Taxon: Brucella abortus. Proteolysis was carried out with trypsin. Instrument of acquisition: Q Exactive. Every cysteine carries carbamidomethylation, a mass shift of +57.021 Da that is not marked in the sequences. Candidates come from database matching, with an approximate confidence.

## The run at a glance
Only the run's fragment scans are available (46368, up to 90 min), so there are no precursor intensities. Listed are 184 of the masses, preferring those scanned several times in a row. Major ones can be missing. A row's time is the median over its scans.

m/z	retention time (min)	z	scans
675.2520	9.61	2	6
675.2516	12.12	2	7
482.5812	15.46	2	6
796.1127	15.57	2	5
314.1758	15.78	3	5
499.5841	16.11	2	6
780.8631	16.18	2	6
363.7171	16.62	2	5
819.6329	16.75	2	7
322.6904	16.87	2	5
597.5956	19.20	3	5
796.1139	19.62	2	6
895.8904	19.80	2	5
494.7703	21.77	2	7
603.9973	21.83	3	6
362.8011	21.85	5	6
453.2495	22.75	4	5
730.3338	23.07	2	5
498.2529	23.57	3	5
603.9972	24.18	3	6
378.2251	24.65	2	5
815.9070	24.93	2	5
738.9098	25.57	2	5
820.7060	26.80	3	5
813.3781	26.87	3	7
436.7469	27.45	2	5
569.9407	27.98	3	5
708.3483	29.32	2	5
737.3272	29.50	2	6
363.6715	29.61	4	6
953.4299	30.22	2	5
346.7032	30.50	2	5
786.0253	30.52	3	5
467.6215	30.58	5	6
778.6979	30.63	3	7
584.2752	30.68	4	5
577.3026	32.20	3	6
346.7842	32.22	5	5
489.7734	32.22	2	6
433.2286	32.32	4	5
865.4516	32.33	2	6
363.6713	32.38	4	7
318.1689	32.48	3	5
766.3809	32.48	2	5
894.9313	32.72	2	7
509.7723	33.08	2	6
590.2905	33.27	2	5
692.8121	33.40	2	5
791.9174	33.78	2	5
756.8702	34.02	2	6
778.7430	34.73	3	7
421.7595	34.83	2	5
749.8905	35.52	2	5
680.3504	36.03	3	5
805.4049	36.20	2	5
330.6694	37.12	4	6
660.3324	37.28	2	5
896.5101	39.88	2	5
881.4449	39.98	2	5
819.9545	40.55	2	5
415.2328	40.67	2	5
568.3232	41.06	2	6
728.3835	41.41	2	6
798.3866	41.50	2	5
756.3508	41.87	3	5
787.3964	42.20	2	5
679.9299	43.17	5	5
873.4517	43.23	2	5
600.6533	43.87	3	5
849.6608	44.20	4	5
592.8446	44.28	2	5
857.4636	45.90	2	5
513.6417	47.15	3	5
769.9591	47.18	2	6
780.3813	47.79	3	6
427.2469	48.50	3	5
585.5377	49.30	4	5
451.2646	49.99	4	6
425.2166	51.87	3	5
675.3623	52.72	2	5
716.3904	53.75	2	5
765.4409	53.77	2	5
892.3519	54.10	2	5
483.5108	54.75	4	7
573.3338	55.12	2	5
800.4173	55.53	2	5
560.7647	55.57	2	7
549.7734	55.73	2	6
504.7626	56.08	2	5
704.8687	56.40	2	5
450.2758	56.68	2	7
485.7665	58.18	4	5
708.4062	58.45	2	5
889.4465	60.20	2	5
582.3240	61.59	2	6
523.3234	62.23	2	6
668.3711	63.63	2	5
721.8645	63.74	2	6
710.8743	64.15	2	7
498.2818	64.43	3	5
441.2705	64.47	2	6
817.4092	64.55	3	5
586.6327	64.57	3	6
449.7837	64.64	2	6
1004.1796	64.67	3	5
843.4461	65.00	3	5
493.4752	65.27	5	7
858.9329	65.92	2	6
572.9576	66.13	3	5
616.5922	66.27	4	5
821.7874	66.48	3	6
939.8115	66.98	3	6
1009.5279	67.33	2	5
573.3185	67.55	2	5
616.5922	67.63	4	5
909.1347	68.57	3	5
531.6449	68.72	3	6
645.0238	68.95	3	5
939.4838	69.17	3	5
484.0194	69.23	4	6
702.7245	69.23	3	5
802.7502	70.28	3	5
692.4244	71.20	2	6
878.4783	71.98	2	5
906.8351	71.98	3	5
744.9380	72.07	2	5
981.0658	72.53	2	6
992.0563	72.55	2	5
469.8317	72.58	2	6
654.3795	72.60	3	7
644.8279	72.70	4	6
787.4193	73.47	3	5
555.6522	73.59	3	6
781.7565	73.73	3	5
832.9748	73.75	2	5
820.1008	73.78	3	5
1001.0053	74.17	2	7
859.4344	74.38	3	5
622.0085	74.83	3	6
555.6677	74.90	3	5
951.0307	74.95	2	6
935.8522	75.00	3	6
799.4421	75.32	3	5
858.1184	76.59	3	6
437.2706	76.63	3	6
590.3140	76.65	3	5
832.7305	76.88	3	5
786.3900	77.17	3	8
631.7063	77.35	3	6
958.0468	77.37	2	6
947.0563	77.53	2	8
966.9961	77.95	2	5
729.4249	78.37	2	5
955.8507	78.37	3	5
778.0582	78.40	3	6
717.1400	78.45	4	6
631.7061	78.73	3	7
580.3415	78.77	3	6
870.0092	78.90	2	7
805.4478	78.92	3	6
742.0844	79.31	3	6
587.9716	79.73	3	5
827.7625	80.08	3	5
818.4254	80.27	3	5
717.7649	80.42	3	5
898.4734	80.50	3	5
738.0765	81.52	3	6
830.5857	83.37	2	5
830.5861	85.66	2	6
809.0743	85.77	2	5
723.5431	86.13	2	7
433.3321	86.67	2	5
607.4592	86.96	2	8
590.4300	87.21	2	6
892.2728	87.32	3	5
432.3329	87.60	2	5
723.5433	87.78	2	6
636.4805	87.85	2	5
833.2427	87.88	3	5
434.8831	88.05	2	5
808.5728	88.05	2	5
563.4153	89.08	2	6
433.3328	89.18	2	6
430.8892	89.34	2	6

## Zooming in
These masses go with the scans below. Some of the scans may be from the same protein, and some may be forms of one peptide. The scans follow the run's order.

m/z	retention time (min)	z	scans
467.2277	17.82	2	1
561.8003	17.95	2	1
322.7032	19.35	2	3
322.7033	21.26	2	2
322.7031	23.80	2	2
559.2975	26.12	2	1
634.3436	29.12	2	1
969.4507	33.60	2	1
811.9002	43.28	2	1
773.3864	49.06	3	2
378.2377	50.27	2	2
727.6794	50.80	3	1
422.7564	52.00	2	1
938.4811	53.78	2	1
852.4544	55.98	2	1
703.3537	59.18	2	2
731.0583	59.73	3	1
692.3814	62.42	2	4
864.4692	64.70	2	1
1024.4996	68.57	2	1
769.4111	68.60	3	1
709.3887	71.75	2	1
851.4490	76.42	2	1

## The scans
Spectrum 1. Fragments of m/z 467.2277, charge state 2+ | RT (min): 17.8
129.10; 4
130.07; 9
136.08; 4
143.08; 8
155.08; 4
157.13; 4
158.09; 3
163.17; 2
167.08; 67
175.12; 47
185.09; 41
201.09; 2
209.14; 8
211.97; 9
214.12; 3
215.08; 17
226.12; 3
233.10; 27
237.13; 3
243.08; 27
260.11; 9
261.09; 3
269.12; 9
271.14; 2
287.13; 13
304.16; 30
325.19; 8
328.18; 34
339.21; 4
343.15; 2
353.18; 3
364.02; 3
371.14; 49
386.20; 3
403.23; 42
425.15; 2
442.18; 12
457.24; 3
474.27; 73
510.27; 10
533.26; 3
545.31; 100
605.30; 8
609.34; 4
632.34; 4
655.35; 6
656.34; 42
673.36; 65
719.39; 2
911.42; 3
Peptide candidates: {"EMQAAVER": "near certain, 99%"}
Source protein: Coenzyme A biosynthesis bifunctional protein CoaBC (coaBC, Q576Q2)
Interpreted peaks:
129.10; 4 (?)
130.07; 9 (?)
136.08; 4 (?)
143.08; 8 (int AA)
155.08; 4 (?)
157.13; 4 (?)
158.09; 3 (y1-NH3)
163.17; 2 (?)
167.08; 67 (?)
175.12; 47 (y1)
185.09; 41 (?)
201.09; 2 (?)
209.14; 8 (?)
211.97; 9 (?)
214.12; 3 (?)
215.08; 17 (?)
226.12; 3 (?)
233.10; 27 (a2)
237.13; 3 (?)
243.08; 27 (b2-H2O)
260.11; 9 (int MQ)
261.09; 3 (b2)
269.12; 9 (?)
271.14; 2 (int QAA)
287.13; 13 (y2-NH3)
304.16; 30 (y2)
325.19; 8 (?)
328.18; 34 (y6-H2O²⁺)
339.21; 4 (?)
343.15; 2 (?)
353.18; 3 (?)
364.02; 3 (?)
371.14; 49 (b3-H2O)
386.20; 3 (y3-NH3)
403.23; 42 (y3)
425.15; 2 (?)
442.18; 12 (b4-H2O)
457.24; 3 (y4-NH3)
474.27; 73 (y4)
510.27; 10 (?)
533.26; 3 (?)
545.31; 100 (y5)
605.30; 8 (?)
609.34; 4 (?)
632.34; 4 (?)
655.35; 6 (y6-H2O)
656.34; 42 (y6-NH3)
673.36; 65 (y6)
719.39; 2 (?)
911.42; 3 (?)

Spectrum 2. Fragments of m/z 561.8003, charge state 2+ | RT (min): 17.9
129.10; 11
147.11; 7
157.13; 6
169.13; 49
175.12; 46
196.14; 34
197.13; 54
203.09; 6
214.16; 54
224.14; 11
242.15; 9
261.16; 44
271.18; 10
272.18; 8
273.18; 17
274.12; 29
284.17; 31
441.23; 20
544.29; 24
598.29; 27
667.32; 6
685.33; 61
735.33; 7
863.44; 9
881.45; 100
Peptide candidates: {"QLPVSGAADHK": "near certain, 99%"}
Source protein: Glyoxalase family protein (BruAb1_0860, Q57DQ8)
Interpreted peaks:
129.10; 11 (y1-H2O)
147.11; 7 (y1)
157.13; 6 (?)
169.13; 49 (int PV-CO)
175.12; 46 (?)
196.14; 34 (?)
197.13; 54 (int PV)
203.09; 6 (?)
214.16; 54 (a2)
224.14; 11 (b2-H2O)
242.15; 9 (b2)
261.16; 44 (?)
271.18; 10 (?)
272.18; 8 (?)
273.18; 17 (?)
274.12; 29 (?)
284.17; 31 (y2)
441.23; 20 (y9²⁺)
544.29; 24 (?)
598.29; 27 (?)
667.32; 6 (y7-H2O)
685.33; 61 (y7)
735.33; 7 (?)
863.44; 9 (y9-H2O)
881.45; 100 (y9)

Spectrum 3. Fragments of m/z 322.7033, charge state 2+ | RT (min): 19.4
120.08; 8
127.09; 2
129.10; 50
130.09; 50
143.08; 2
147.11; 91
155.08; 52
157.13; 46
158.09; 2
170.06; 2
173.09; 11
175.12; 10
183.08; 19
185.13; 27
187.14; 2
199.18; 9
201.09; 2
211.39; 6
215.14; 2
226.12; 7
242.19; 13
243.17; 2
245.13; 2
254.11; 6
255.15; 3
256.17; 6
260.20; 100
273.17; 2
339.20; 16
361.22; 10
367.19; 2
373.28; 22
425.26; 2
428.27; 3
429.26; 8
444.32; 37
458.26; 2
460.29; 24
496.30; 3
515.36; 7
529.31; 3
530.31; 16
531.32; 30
Peptide candidates: not identified

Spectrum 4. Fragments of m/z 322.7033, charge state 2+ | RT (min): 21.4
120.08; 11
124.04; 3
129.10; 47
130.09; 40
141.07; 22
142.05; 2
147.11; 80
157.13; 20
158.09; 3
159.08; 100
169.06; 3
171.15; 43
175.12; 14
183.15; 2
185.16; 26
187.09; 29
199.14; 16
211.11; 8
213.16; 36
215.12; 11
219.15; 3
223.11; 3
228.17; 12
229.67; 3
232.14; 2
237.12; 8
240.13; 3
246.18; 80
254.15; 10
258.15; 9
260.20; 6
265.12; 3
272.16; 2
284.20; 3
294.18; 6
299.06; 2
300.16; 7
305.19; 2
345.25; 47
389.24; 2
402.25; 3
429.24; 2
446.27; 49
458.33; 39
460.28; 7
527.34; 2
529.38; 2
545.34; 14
Peptide candidates: {"IAASLLG": "toss-up, 50%"}
Source protein: Coenzyme A biosynthesis bifunctional protein CoaBC (coaBC, Q576Q2), if the peptide is right
Interpreted peaks:
120.08; 11 (?)
124.04; 3 (?)
129.10; 47 (?)
130.09; 40 (?)
141.07; 22 (?)
142.05; 2 (?)
147.11; 80 (?)
157.13; 20 (a2)
158.09; 3 (?)
159.08; 100 (?)
169.06; 3 (?)
171.15; 43 (?)
175.12; 14 (?)
183.15; 2 (?)
185.16; 26 (?)
187.09; 29 (?)
199.14; 16 (?)
211.11; 8 (?)
213.16; 36 (?)
215.12; 11 (?)
219.15; 3 (?)
223.11; 3 (?)
228.17; 12 (a3)
229.67; 3 (?)
232.14; 2 (?)
237.12; 8 (?)
240.13; 3 (?)
246.18; 80 (?)
254.15; 10 (?)
258.15; 9 (?)
260.20; 6 (?)
265.12; 3 (?)
272.16; 2 (?)
284.20; 3 (y3-H2O)
294.18; 6 (?)
299.06; 2 (?)
300.16; 7 (?)
305.19; 2 (?)
345.25; 47 (?)
389.24; 2 (y4)
402.25; 3 (?)
429.24; 2 (?)
446.27; 49 (?)
458.33; 39 (?)
460.28; 7 (y5)
527.34; 2 (?)
529.38; 2 (?)
545.34; 14 (?)

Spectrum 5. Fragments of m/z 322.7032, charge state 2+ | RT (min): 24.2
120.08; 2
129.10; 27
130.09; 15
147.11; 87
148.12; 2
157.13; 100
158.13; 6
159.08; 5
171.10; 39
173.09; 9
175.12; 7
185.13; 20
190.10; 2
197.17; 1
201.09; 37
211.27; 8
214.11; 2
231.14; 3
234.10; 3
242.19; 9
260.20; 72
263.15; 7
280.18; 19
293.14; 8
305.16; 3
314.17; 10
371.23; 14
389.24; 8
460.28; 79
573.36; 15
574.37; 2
Peptide candidates: {"IAASLLG": "long shot, 25%"}
Source protein: Coenzyme A biosynthesis bifunctional protein CoaBC (coaBC, Q576Q2), if the peptide is right
Interpreted peaks:
120.08; 2 (?)
129.10; 27 (?)
130.09; 15 (?)
147.11; 87 (?)
148.12; 2 (?)
157.13; 100 (a2)
158.13; 6 (?)
159.08; 5 (?)
171.10; 39 (?)
173.09; 9 (?)
175.12; 7 (?)
185.13; 20 (b2)
190.10; 2 (?)
197.17; 1 (?)
201.09; 37 (?)
211.27; 8 (?)
214.11; 2 (?)
231.14; 3 (?)
234.10; 3 (?)
242.19; 9 (?)
260.20; 72 (?)
263.15; 7 (?)
280.18; 19 (?)
293.14; 8 (?)
305.16; 3 (?)
314.17; 10 (?)
371.23; 14 (y4-H2O)
389.24; 8 (y4)
460.28; 79 (y5)
573.36; 15 (?)
574.37; 2 (?)

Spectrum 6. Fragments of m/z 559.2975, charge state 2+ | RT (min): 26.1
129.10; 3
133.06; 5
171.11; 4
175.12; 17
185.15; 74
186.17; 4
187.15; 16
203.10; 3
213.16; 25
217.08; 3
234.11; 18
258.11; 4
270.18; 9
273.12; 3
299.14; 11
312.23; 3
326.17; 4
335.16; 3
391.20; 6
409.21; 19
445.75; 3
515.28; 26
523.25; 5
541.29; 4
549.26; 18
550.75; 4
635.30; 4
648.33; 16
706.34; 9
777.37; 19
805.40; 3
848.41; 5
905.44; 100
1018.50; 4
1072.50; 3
Peptide candidates: {"VIGAEVSTADR": "near certain, 99%"}
Source protein: DUF58 domain-containing protein (BruAb1_1546, Q57BW1)
Interpreted peaks:
129.10; 3 (?)
133.06; 5 (?)
171.11; 4 (int IG)
175.12; 17 (y1)
185.15; 74 (?)
186.17; 4 (?)
187.15; 16 (?)
203.10; 3 (?)
213.16; 25 (b2)
217.08; 3 (?)
234.11; 18 (?)
258.11; 4 (int GAE)
270.18; 9 (b3)
273.12; 3 (y2-NH3)
299.14; 11 (?)
312.23; 3 (?)
326.17; 4 (?)
335.16; 3 (?)
391.20; 6 (?)
409.21; 19 (?)
445.75; 3 (?)
515.28; 26 (?)
523.25; 5 (?)
541.29; 4 (?)
549.26; 18 (y5)
550.75; 4 (?)
635.30; 4 (?)
648.33; 16 (y6)
706.34; 9 (?)
777.37; 19 (y7)
805.40; 3 (?)
848.41; 5 (y8)
905.44; 100 (y9)
1018.50; 4 (?)
1072.50; 3 (?)

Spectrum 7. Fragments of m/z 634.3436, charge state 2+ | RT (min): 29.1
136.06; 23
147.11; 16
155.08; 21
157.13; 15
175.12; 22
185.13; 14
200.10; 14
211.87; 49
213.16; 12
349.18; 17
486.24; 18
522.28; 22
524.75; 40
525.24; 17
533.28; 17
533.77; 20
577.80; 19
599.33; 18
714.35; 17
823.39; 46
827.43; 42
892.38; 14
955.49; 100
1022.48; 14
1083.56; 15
Peptide candidates: {"LAQGALDLHSSR": "near certain, 99%"}
Source protein: Cobalt-precorrin-5B C(1)-methyltransferase (cbiD, Q57CK0)
Interpreted peaks:
136.06; 23 (?)
147.11; 16 (?)
155.08; 21 (?)
157.13; 15 (a2)
175.12; 22 (y1)
185.13; 14 (b2)
200.10; 14 (int AQ)
211.87; 49 (?)
213.16; 12 (?)
349.18; 17 (y3)
486.24; 18 (y4)
522.28; 22 (?)
524.75; 40 (?)
525.24; 17 (?)
533.28; 17 (y10-H2O²⁺)
533.77; 20 (y10-NH3²⁺)
577.80; 19 (y11²⁺)
599.33; 18 (y5)
714.35; 17 (y6)
823.39; 46 (?)
827.43; 42 (y7)
892.38; 14 (?)
955.49; 100 (y9)
1022.48; 14 (?)
1083.56; 15 (y10)

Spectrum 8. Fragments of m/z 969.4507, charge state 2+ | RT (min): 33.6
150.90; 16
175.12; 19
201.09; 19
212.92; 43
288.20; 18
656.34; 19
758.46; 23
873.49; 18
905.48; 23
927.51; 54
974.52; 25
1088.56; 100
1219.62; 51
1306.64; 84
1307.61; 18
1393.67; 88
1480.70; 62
Peptide candidates: {"AEEQSSSMNTDQQTIIR": "near certain, 99%"}
Source protein: Uncharacterized protein (BruAb1_1602, Q57BQ9)
Interpreted peaks:
150.90; 16 (?)
175.12; 19 (y1)
201.09; 19 (b2)
212.92; 43 (?)
288.20; 18 (y2)
656.34; 19 (?)
758.46; 23 (y6)
873.49; 18 (y7)
905.48; 23 (?)
927.51; 54 (?)
974.52; 25 (y8)
1088.56; 100 (y9)
1219.62; 51 (y10)
1306.64; 84 (y11)
1307.61; 18 (?)
1393.67; 88 (y12)
1480.70; 62 (y13)

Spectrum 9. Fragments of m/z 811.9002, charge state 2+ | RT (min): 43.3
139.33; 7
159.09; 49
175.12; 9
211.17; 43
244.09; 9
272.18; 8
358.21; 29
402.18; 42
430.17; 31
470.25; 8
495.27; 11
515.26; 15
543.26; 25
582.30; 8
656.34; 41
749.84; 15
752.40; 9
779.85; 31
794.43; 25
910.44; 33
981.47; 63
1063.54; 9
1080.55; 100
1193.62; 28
Peptide candidates: {"GADWIVANDVSHGPGK": "near certain, 99%"}
Source protein: Coenzyme A biosynthesis bifunctional protein CoaBC (coaBC, Q576Q2)
Interpreted peaks:
139.33; 7 (?)
159.09; 49 (immonium W)
175.12; 9 (?)
211.17; 43 (?)
244.09; 9 (b3)
272.18; 8 (?)
358.21; 29 (y4)
402.18; 42 (a4)
430.17; 31 (b4)
470.25; 8 (?)
495.27; 11 (y5)
515.26; 15 (?)
543.26; 25 (b5)
582.30; 8 (y6)
656.34; 41 (?)
749.84; 15 (?)
752.40; 9 (?)
779.85; 31 (?)
794.43; 25 (?)
910.44; 33 (y9)
981.47; 63 (y10)
1063.54; 9 (?)
1080.55; 100 (y11)
1193.62; 28 (y12)

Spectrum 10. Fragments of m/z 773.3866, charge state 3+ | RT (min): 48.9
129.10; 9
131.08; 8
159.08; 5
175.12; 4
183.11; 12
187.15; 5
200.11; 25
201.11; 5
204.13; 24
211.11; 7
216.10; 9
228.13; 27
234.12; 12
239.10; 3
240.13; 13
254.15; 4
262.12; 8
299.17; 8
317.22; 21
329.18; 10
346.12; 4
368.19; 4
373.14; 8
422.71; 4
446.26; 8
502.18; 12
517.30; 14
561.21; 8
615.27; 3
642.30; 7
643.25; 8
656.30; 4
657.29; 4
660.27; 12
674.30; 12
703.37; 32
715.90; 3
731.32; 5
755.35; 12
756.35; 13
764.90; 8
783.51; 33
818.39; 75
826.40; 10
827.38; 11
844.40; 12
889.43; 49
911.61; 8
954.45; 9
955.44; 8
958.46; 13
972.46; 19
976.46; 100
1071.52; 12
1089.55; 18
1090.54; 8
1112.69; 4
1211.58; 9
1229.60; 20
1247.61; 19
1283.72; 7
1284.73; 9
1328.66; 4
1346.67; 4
Peptide candidates: no reliable match

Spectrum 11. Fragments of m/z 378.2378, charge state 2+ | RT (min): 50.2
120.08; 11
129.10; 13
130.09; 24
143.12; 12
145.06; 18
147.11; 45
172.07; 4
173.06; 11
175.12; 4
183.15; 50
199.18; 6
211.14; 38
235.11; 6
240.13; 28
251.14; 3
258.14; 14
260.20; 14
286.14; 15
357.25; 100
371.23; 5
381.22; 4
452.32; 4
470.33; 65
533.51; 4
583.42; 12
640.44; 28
Peptide candidates: no reliable match

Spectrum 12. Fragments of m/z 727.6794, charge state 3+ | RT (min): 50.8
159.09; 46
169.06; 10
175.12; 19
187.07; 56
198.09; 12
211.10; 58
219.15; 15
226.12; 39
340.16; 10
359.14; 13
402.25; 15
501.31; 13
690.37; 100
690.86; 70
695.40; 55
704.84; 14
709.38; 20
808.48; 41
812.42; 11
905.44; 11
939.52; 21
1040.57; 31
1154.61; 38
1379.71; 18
Peptide candidates: {"EGGEWDGAPQNTMIGHVNLR": "near certain, 99%"}
Source protein: Glyoxalase family protein (BruAb1_0860, Q57DQ8)
Interpreted peaks:
159.09; 46 (immonium W)
169.06; 10 (b2-H2O)
175.12; 19 (y1)
187.07; 56 (b2)
198.09; 12 (?)
211.10; 58 (?)
219.15; 15 (?)
226.12; 39 (int PQ)
340.16; 10 (int PQN)
359.14; 13 (int WDG)
402.25; 15 (y3)
501.31; 13 (y4)
690.37; 100 (y12²⁺)
690.86; 70 (?)
695.40; 55 (y6)
704.84; 14 (?)
709.38; 20 (?)
808.48; 41 (y7)
812.42; 11 (?)
905.44; 11 (?)
939.52; 21 (y8)
1040.57; 31 (y9)
1154.61; 38 (y10)
1379.71; 18 (y12)

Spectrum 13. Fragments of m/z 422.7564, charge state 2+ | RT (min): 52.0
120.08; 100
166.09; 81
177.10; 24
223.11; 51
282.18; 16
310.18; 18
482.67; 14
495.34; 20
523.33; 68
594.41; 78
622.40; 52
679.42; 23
Peptide candidates: {"RPGLVVGF": "likely, 75%"}
Source protein: Coenzyme A biosynthesis bifunctional protein CoaBC (coaBC, Q576Q2), if the peptide is right
Interpreted peaks:
120.08; 100 (immonium F)
166.09; 81 (y1)
177.10; 24 (?)
223.11; 51 (y2)
282.18; 16 (?)
310.18; 18 (?)
482.67; 14 (?)
495.34; 20 (a5)
523.33; 68 (b5)
594.41; 78 (a6)
622.40; 52 (b6)
679.42; 23 (b7)

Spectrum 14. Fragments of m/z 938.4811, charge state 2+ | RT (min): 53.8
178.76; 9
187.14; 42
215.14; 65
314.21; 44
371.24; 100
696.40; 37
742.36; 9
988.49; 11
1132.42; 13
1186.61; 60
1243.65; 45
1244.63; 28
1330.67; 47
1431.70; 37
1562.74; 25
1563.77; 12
Peptide candidates: {"TIVMTSGPTYEPIDPVR": "near certain, 99%"}
Source protein: Coenzyme A biosynthesis bifunctional protein CoaBC (coaBC, Q576Q2)
Interpreted peaks:
178.76; 9 (?)
187.14; 42 (a2)
215.14; 65 (b2)
314.21; 44 (b3)
371.24; 100 (y3)
696.40; 37 (y6)
742.36; 9 (?)
988.49; 11 (y8)
1132.42; 13 (?)
1186.61; 60 (y10)
1243.65; 45 (y11)
1244.63; 28 (?)
1330.67; 47 (y12)
1431.70; 37 (y13)
1562.74; 25 (y14)
1563.77; 12 (?)

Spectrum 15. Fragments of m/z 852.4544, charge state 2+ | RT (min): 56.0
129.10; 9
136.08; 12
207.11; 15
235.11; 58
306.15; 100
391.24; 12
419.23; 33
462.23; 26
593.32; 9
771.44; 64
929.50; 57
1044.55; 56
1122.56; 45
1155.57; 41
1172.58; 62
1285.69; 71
Peptide candidates: {"AYAILQDGTPLVTGER": "near certain, 99%"}
Source protein: Hypothetical membrane protein (BruAb1_1547, Q57BW0)
Interpreted peaks:
129.10; 9 (?)
136.08; 12 (immonium Y)
207.11; 15 (a2)
235.11; 58 (b2)
306.15; 100 (b3)
391.24; 12 (a4)
419.23; 33 (b4)
462.23; 26 (y4)
593.32; 9 (?)
771.44; 64 (y7)
929.50; 57 (y9)
1044.55; 56 (y10)
1122.56; 45 (?)
1155.57; 41 (y11-NH3)
1172.58; 62 (y11)
1285.69; 71 (y12)

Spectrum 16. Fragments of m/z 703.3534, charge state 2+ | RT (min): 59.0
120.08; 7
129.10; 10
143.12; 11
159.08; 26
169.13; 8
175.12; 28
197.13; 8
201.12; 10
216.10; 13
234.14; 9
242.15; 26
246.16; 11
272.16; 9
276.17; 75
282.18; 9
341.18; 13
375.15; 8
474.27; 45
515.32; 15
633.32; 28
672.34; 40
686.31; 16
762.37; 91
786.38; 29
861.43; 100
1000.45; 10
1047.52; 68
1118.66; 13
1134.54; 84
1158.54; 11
Peptide candidates: {"TGLSWVELEDTR": "near certain, 99%"}
Source protein: Glyoxalase family protein (BruAb1_0860, Q57DQ8)
Interpreted peaks:
120.08; 7 (?)
129.10; 10 (?)
143.12; 11 (?)
159.08; 26 (?)
169.13; 8 (?)
175.12; 28 (y1)
197.13; 8 (?)
201.12; 10 (int LS)
216.10; 13 (?)
234.14; 9 (?)
242.15; 26 (?)
246.16; 11 (?)
272.16; 9 (b3)
276.17; 75 (y2)
282.18; 9 (?)
341.18; 13 (b4-H2O)
375.15; 8 (?)
474.27; 45 (?)
515.32; 15 (?)
633.32; 28 (y5)
672.34; 40 (?)
686.31; 16 (?)
762.37; 91 (y6)
786.38; 29 (?)
861.43; 100 (y7)
1000.45; 10 (?)
1047.52; 68 (y8)
1118.66; 13 (?)
1134.54; 84 (y9)
1158.54; 11 (?)

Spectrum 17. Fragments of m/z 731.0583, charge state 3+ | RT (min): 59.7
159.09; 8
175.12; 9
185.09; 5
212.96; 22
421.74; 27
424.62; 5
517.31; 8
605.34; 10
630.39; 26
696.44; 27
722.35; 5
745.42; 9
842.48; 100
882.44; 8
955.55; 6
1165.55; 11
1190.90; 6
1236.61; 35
Peptide candidates: {"LASALMHGTPDAALPDITQIR": "very likely, 90%"}
Source protein: DUF58 domain-containing protein (BruAb1_1546, Q57BW1)
Interpreted peaks:
159.09; 8 (?)
175.12; 9 (y1)
185.09; 5 (?)
212.96; 22 (?)
421.74; 27 (y7²⁺)
424.62; 5 (?)
517.31; 8 (y4)
605.34; 10 (?)
630.39; 26 (y5)
696.44; 27 (?)
722.35; 5 (?)
745.42; 9 (y6)
842.48; 100 (y7)
882.44; 8 (b9)
955.55; 6 (y8)
1165.55; 11 (b12)
1190.90; 6 (?)
1236.61; 35 (b13)

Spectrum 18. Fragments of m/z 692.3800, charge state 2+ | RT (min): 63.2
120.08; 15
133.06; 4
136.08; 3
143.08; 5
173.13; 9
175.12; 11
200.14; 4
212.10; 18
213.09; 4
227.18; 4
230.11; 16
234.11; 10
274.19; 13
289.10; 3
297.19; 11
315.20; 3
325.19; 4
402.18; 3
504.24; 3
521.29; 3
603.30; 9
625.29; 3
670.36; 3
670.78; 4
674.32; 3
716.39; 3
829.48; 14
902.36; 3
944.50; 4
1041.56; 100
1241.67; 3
Peptide candidates: {"AASIPDLLVEAER": "near certain, 99%"}
Source protein: DUF58 domain-containing protein (BruAb1_1546, Q57BW1)
Interpreted peaks:
120.08; 15 (?)
133.06; 4 (?)
136.08; 3 (?)
143.08; 5 (b2)
173.13; 9 (?)
175.12; 11 (y1)
200.14; 4 (?)
212.10; 18 (b3-H2O)
213.09; 4 (int PD)
227.18; 4 (int LL)
230.11; 16 (b3)
234.11; 10 (?)
274.19; 13 (?)
289.10; 3 (?)
297.19; 11 (?)
315.20; 3 (?)
325.19; 4 (b4-H2O)
402.18; 3 (?)
504.24; 3 (y4)
521.29; 3 (y9²⁺)
603.30; 9 (y5)
625.29; 3 (?)
670.36; 3 (?)
670.78; 4 (?)
674.32; 3 (?)
716.39; 3 (y6)
829.48; 14 (y7)
902.36; 3 (?)
944.50; 4 (y8)
1041.56; 100 (y9)
1241.67; 3 (y11)

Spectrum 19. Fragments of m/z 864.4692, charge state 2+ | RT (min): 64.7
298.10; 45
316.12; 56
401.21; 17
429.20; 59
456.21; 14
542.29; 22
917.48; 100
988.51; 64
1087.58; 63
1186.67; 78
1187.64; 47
Peptide candidates: {"EADLIVVAPATADLMAK": "very likely, 90%"}
Source protein: Coenzyme A biosynthesis bifunctional protein CoaBC (coaBC, Q576Q2)
Interpreted peaks:
298.10; 45 (b3-H2O)
316.12; 56 (b3)
401.21; 17 (a4)
429.20; 59 (b4)
456.21; 14 (int PATAD)
542.29; 22 (b5)
917.48; 100 (y9)
988.51; 64 (y10)
1087.58; 63 (y11)
1186.67; 78 (y12)
1187.64; 47 (?)

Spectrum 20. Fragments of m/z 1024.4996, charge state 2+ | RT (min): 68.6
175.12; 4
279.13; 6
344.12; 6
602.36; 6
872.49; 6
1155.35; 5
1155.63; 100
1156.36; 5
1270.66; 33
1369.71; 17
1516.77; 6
Peptide candidates: {"GGNDSTFVDPWGNVVNTIR": "very likely, 90%"}
Source protein: Glyoxalase family protein (BruAb1_0860, Q57DQ8)
Interpreted peaks:
175.12; 4 (y1)
279.13; 6 (?)
344.12; 6 (b4)
602.36; 6 (y5)
872.49; 6 (y8)
1155.35; 5 (?)
1155.63; 100 (y10)
1156.36; 5 (?)
1270.66; 33 (y11)
1369.71; 17 (y12)
1516.77; 6 (y13)

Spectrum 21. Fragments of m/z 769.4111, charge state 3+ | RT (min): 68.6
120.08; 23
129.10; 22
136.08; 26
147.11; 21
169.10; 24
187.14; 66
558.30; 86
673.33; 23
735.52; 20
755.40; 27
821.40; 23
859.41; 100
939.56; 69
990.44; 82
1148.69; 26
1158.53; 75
Peptide candidates: {"KVPLLIAPAMNPAMWDNPATR": "very likely, 90%"}
Source protein: Coenzyme A biosynthesis bifunctional protein CoaBC (coaBC, Q576Q2)
Interpreted peaks:
120.08; 23 (?)
129.10; 22 (?)
136.08; 26 (?)
147.11; 21 (?)
169.10; 24 (int AP)
187.14; 66 (?)
558.30; 86 (y5)
673.33; 23 (y6)
735.52; 20 (b7)
755.40; 27 (?)
821.40; 23 (?)
859.41; 100 (y7)
939.56; 69 (?)
990.44; 82 (y8)
1148.69; 26 (b11)
1158.53; 75 (y10)

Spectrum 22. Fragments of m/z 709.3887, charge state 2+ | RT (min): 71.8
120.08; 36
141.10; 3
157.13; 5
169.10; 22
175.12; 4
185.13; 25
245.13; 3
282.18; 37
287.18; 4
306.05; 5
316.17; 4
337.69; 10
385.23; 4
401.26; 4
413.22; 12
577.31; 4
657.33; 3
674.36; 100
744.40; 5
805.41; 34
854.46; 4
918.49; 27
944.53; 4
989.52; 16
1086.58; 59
Peptide candidates: {"IAFPALMPPFSAR": "near certain, 99%"}
Source protein: DUF58 domain-containing protein (BruAb1_1546, Q57BW1)
Interpreted peaks:
120.08; 36 (immonium F)
141.10; 3 (int PA-CO)
157.13; 5 (a2)
169.10; 22 (int PA)
175.12; 4 (y1)
185.13; 25 (b2)
245.13; 3 (int FP)
282.18; 37 (int PAL)
287.18; 4 (?)
306.05; 5 (?)
316.17; 4 (y3-NH3)
337.69; 10 (y6²⁺)
385.23; 4 (?)
401.26; 4 (?)
413.22; 12 (int PALM)
577.31; 4 (y5)
657.33; 3 (y6-NH3)
674.36; 100 (y6)
744.40; 5 (b7)
805.41; 34 (y7)
854.46; 4 (?)
918.49; 27 (y8)
944.53; 4 (?)
989.52; 16 (y9)
1086.58; 59 (y10)

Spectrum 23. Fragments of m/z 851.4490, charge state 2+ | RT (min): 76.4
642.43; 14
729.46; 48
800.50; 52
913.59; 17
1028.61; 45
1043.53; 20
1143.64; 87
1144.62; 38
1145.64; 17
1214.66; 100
Peptide candidates: {"MAN[Deamidated]GLADDLASAVLLAR": "very likely, 90%"}
Source protein: Coenzyme A biosynthesis bifunctional protein CoaBC (coaBC, Q576Q2)
Interpreted peaks:
642.43; 14 (y6)
729.46; 48 (y7)
800.50; 52 (y8)
913.59; 17 (y9)
1028.61; 45 (y10)
1043.53; 20 (?)
1143.64; 87 (y11)
1144.62; 38 (?)
1145.64; 17 (?)
1214.66; 100 (y12)

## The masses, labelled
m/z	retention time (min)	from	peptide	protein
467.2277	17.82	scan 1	EMQAAVER	coaBC
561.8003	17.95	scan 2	QLPVSGAADHK	Glyoxalase family protein (Q57DQ8)
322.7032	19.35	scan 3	unknown	-
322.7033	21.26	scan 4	IAASLLG (uncertain)	coaBC, if the peptide is right
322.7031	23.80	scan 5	IAASLLG (only a guess)	coaBC, if the peptide is right
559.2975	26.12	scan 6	VIGAEVSTADR	DUF58 domain-containing protein (Q57BW1)
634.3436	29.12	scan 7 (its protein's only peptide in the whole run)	LAQGALDLHSSR	cbiD (rests on one peptide)
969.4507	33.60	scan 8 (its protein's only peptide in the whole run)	AEEQSSSMNTDQQTIIR	Uncharacterized protein (Q57BQ9) (rests on one peptide)
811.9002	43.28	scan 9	GADWIVANDVSHGPGK	coaBC
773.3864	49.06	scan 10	unknown	-
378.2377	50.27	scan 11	unknown	-
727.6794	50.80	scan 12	EGGEWDGAPQNTMIGHVNLR	Glyoxalase family protein (Q57DQ8)
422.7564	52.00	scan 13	RPGLVVGF (uncertain)	coaBC, if the peptide is right
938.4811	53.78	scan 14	TIVMTSGPTYEPIDPVR	coaBC
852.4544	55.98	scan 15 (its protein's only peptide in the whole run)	AYAILQDGTPLVTGER	Hypothetical membrane protein (Q57BW0) (rests on one peptide)
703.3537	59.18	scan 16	TGLSWVELEDTR	Glyoxalase family protein (Q57DQ8)
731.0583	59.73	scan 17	LASALMHGTPDAALPDITQIR	DUF58 domain-containing protein (Q57BW1)
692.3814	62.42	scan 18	AASIPDLLVEAER	DUF58 domain-containing protein (Q57BW1)
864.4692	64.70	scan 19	EADLIVVAPATADLMAK	coaBC
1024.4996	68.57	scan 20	GGNDSTFVDPWGNVVNTIR	Glyoxalase family protein (Q57DQ8)
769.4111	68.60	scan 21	KVPLLIAPAMNPAMWDNPATR	coaBC
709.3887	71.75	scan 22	IAFPALMPPFSAR	DUF58 domain-containing protein (Q57BW1)
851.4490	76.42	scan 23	MAN[Deamidated]GLADDLASAVLLAR	coaBC

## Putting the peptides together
- Scans 1, 9, 14, 19, 21 and 23: 6 peptides of Coenzyme A biosynthesis bifunctional protein CoaBC (coaBC, Q576Q2). These scans cover residues 82-136, 193-209, 259-266 and 347-362 of its 406 residues. Scans 4, 5 and 13 may belong here too.
- Scans 2, 12, 16 and 20: 4 peptides of Glyoxalase family protein (BruAb1_0860, Q57DQ8). These scans cover residues 92-102, 154-173 and 230-260 of its 263 residues.
- Scans 6, 17, 18 and 22: 4 peptides of DUF58 domain-containing protein (BruAb1_1546, Q57BW1). These scans cover residues 2-12, 23-35, 138-150 and 156-176 of its 310 residues.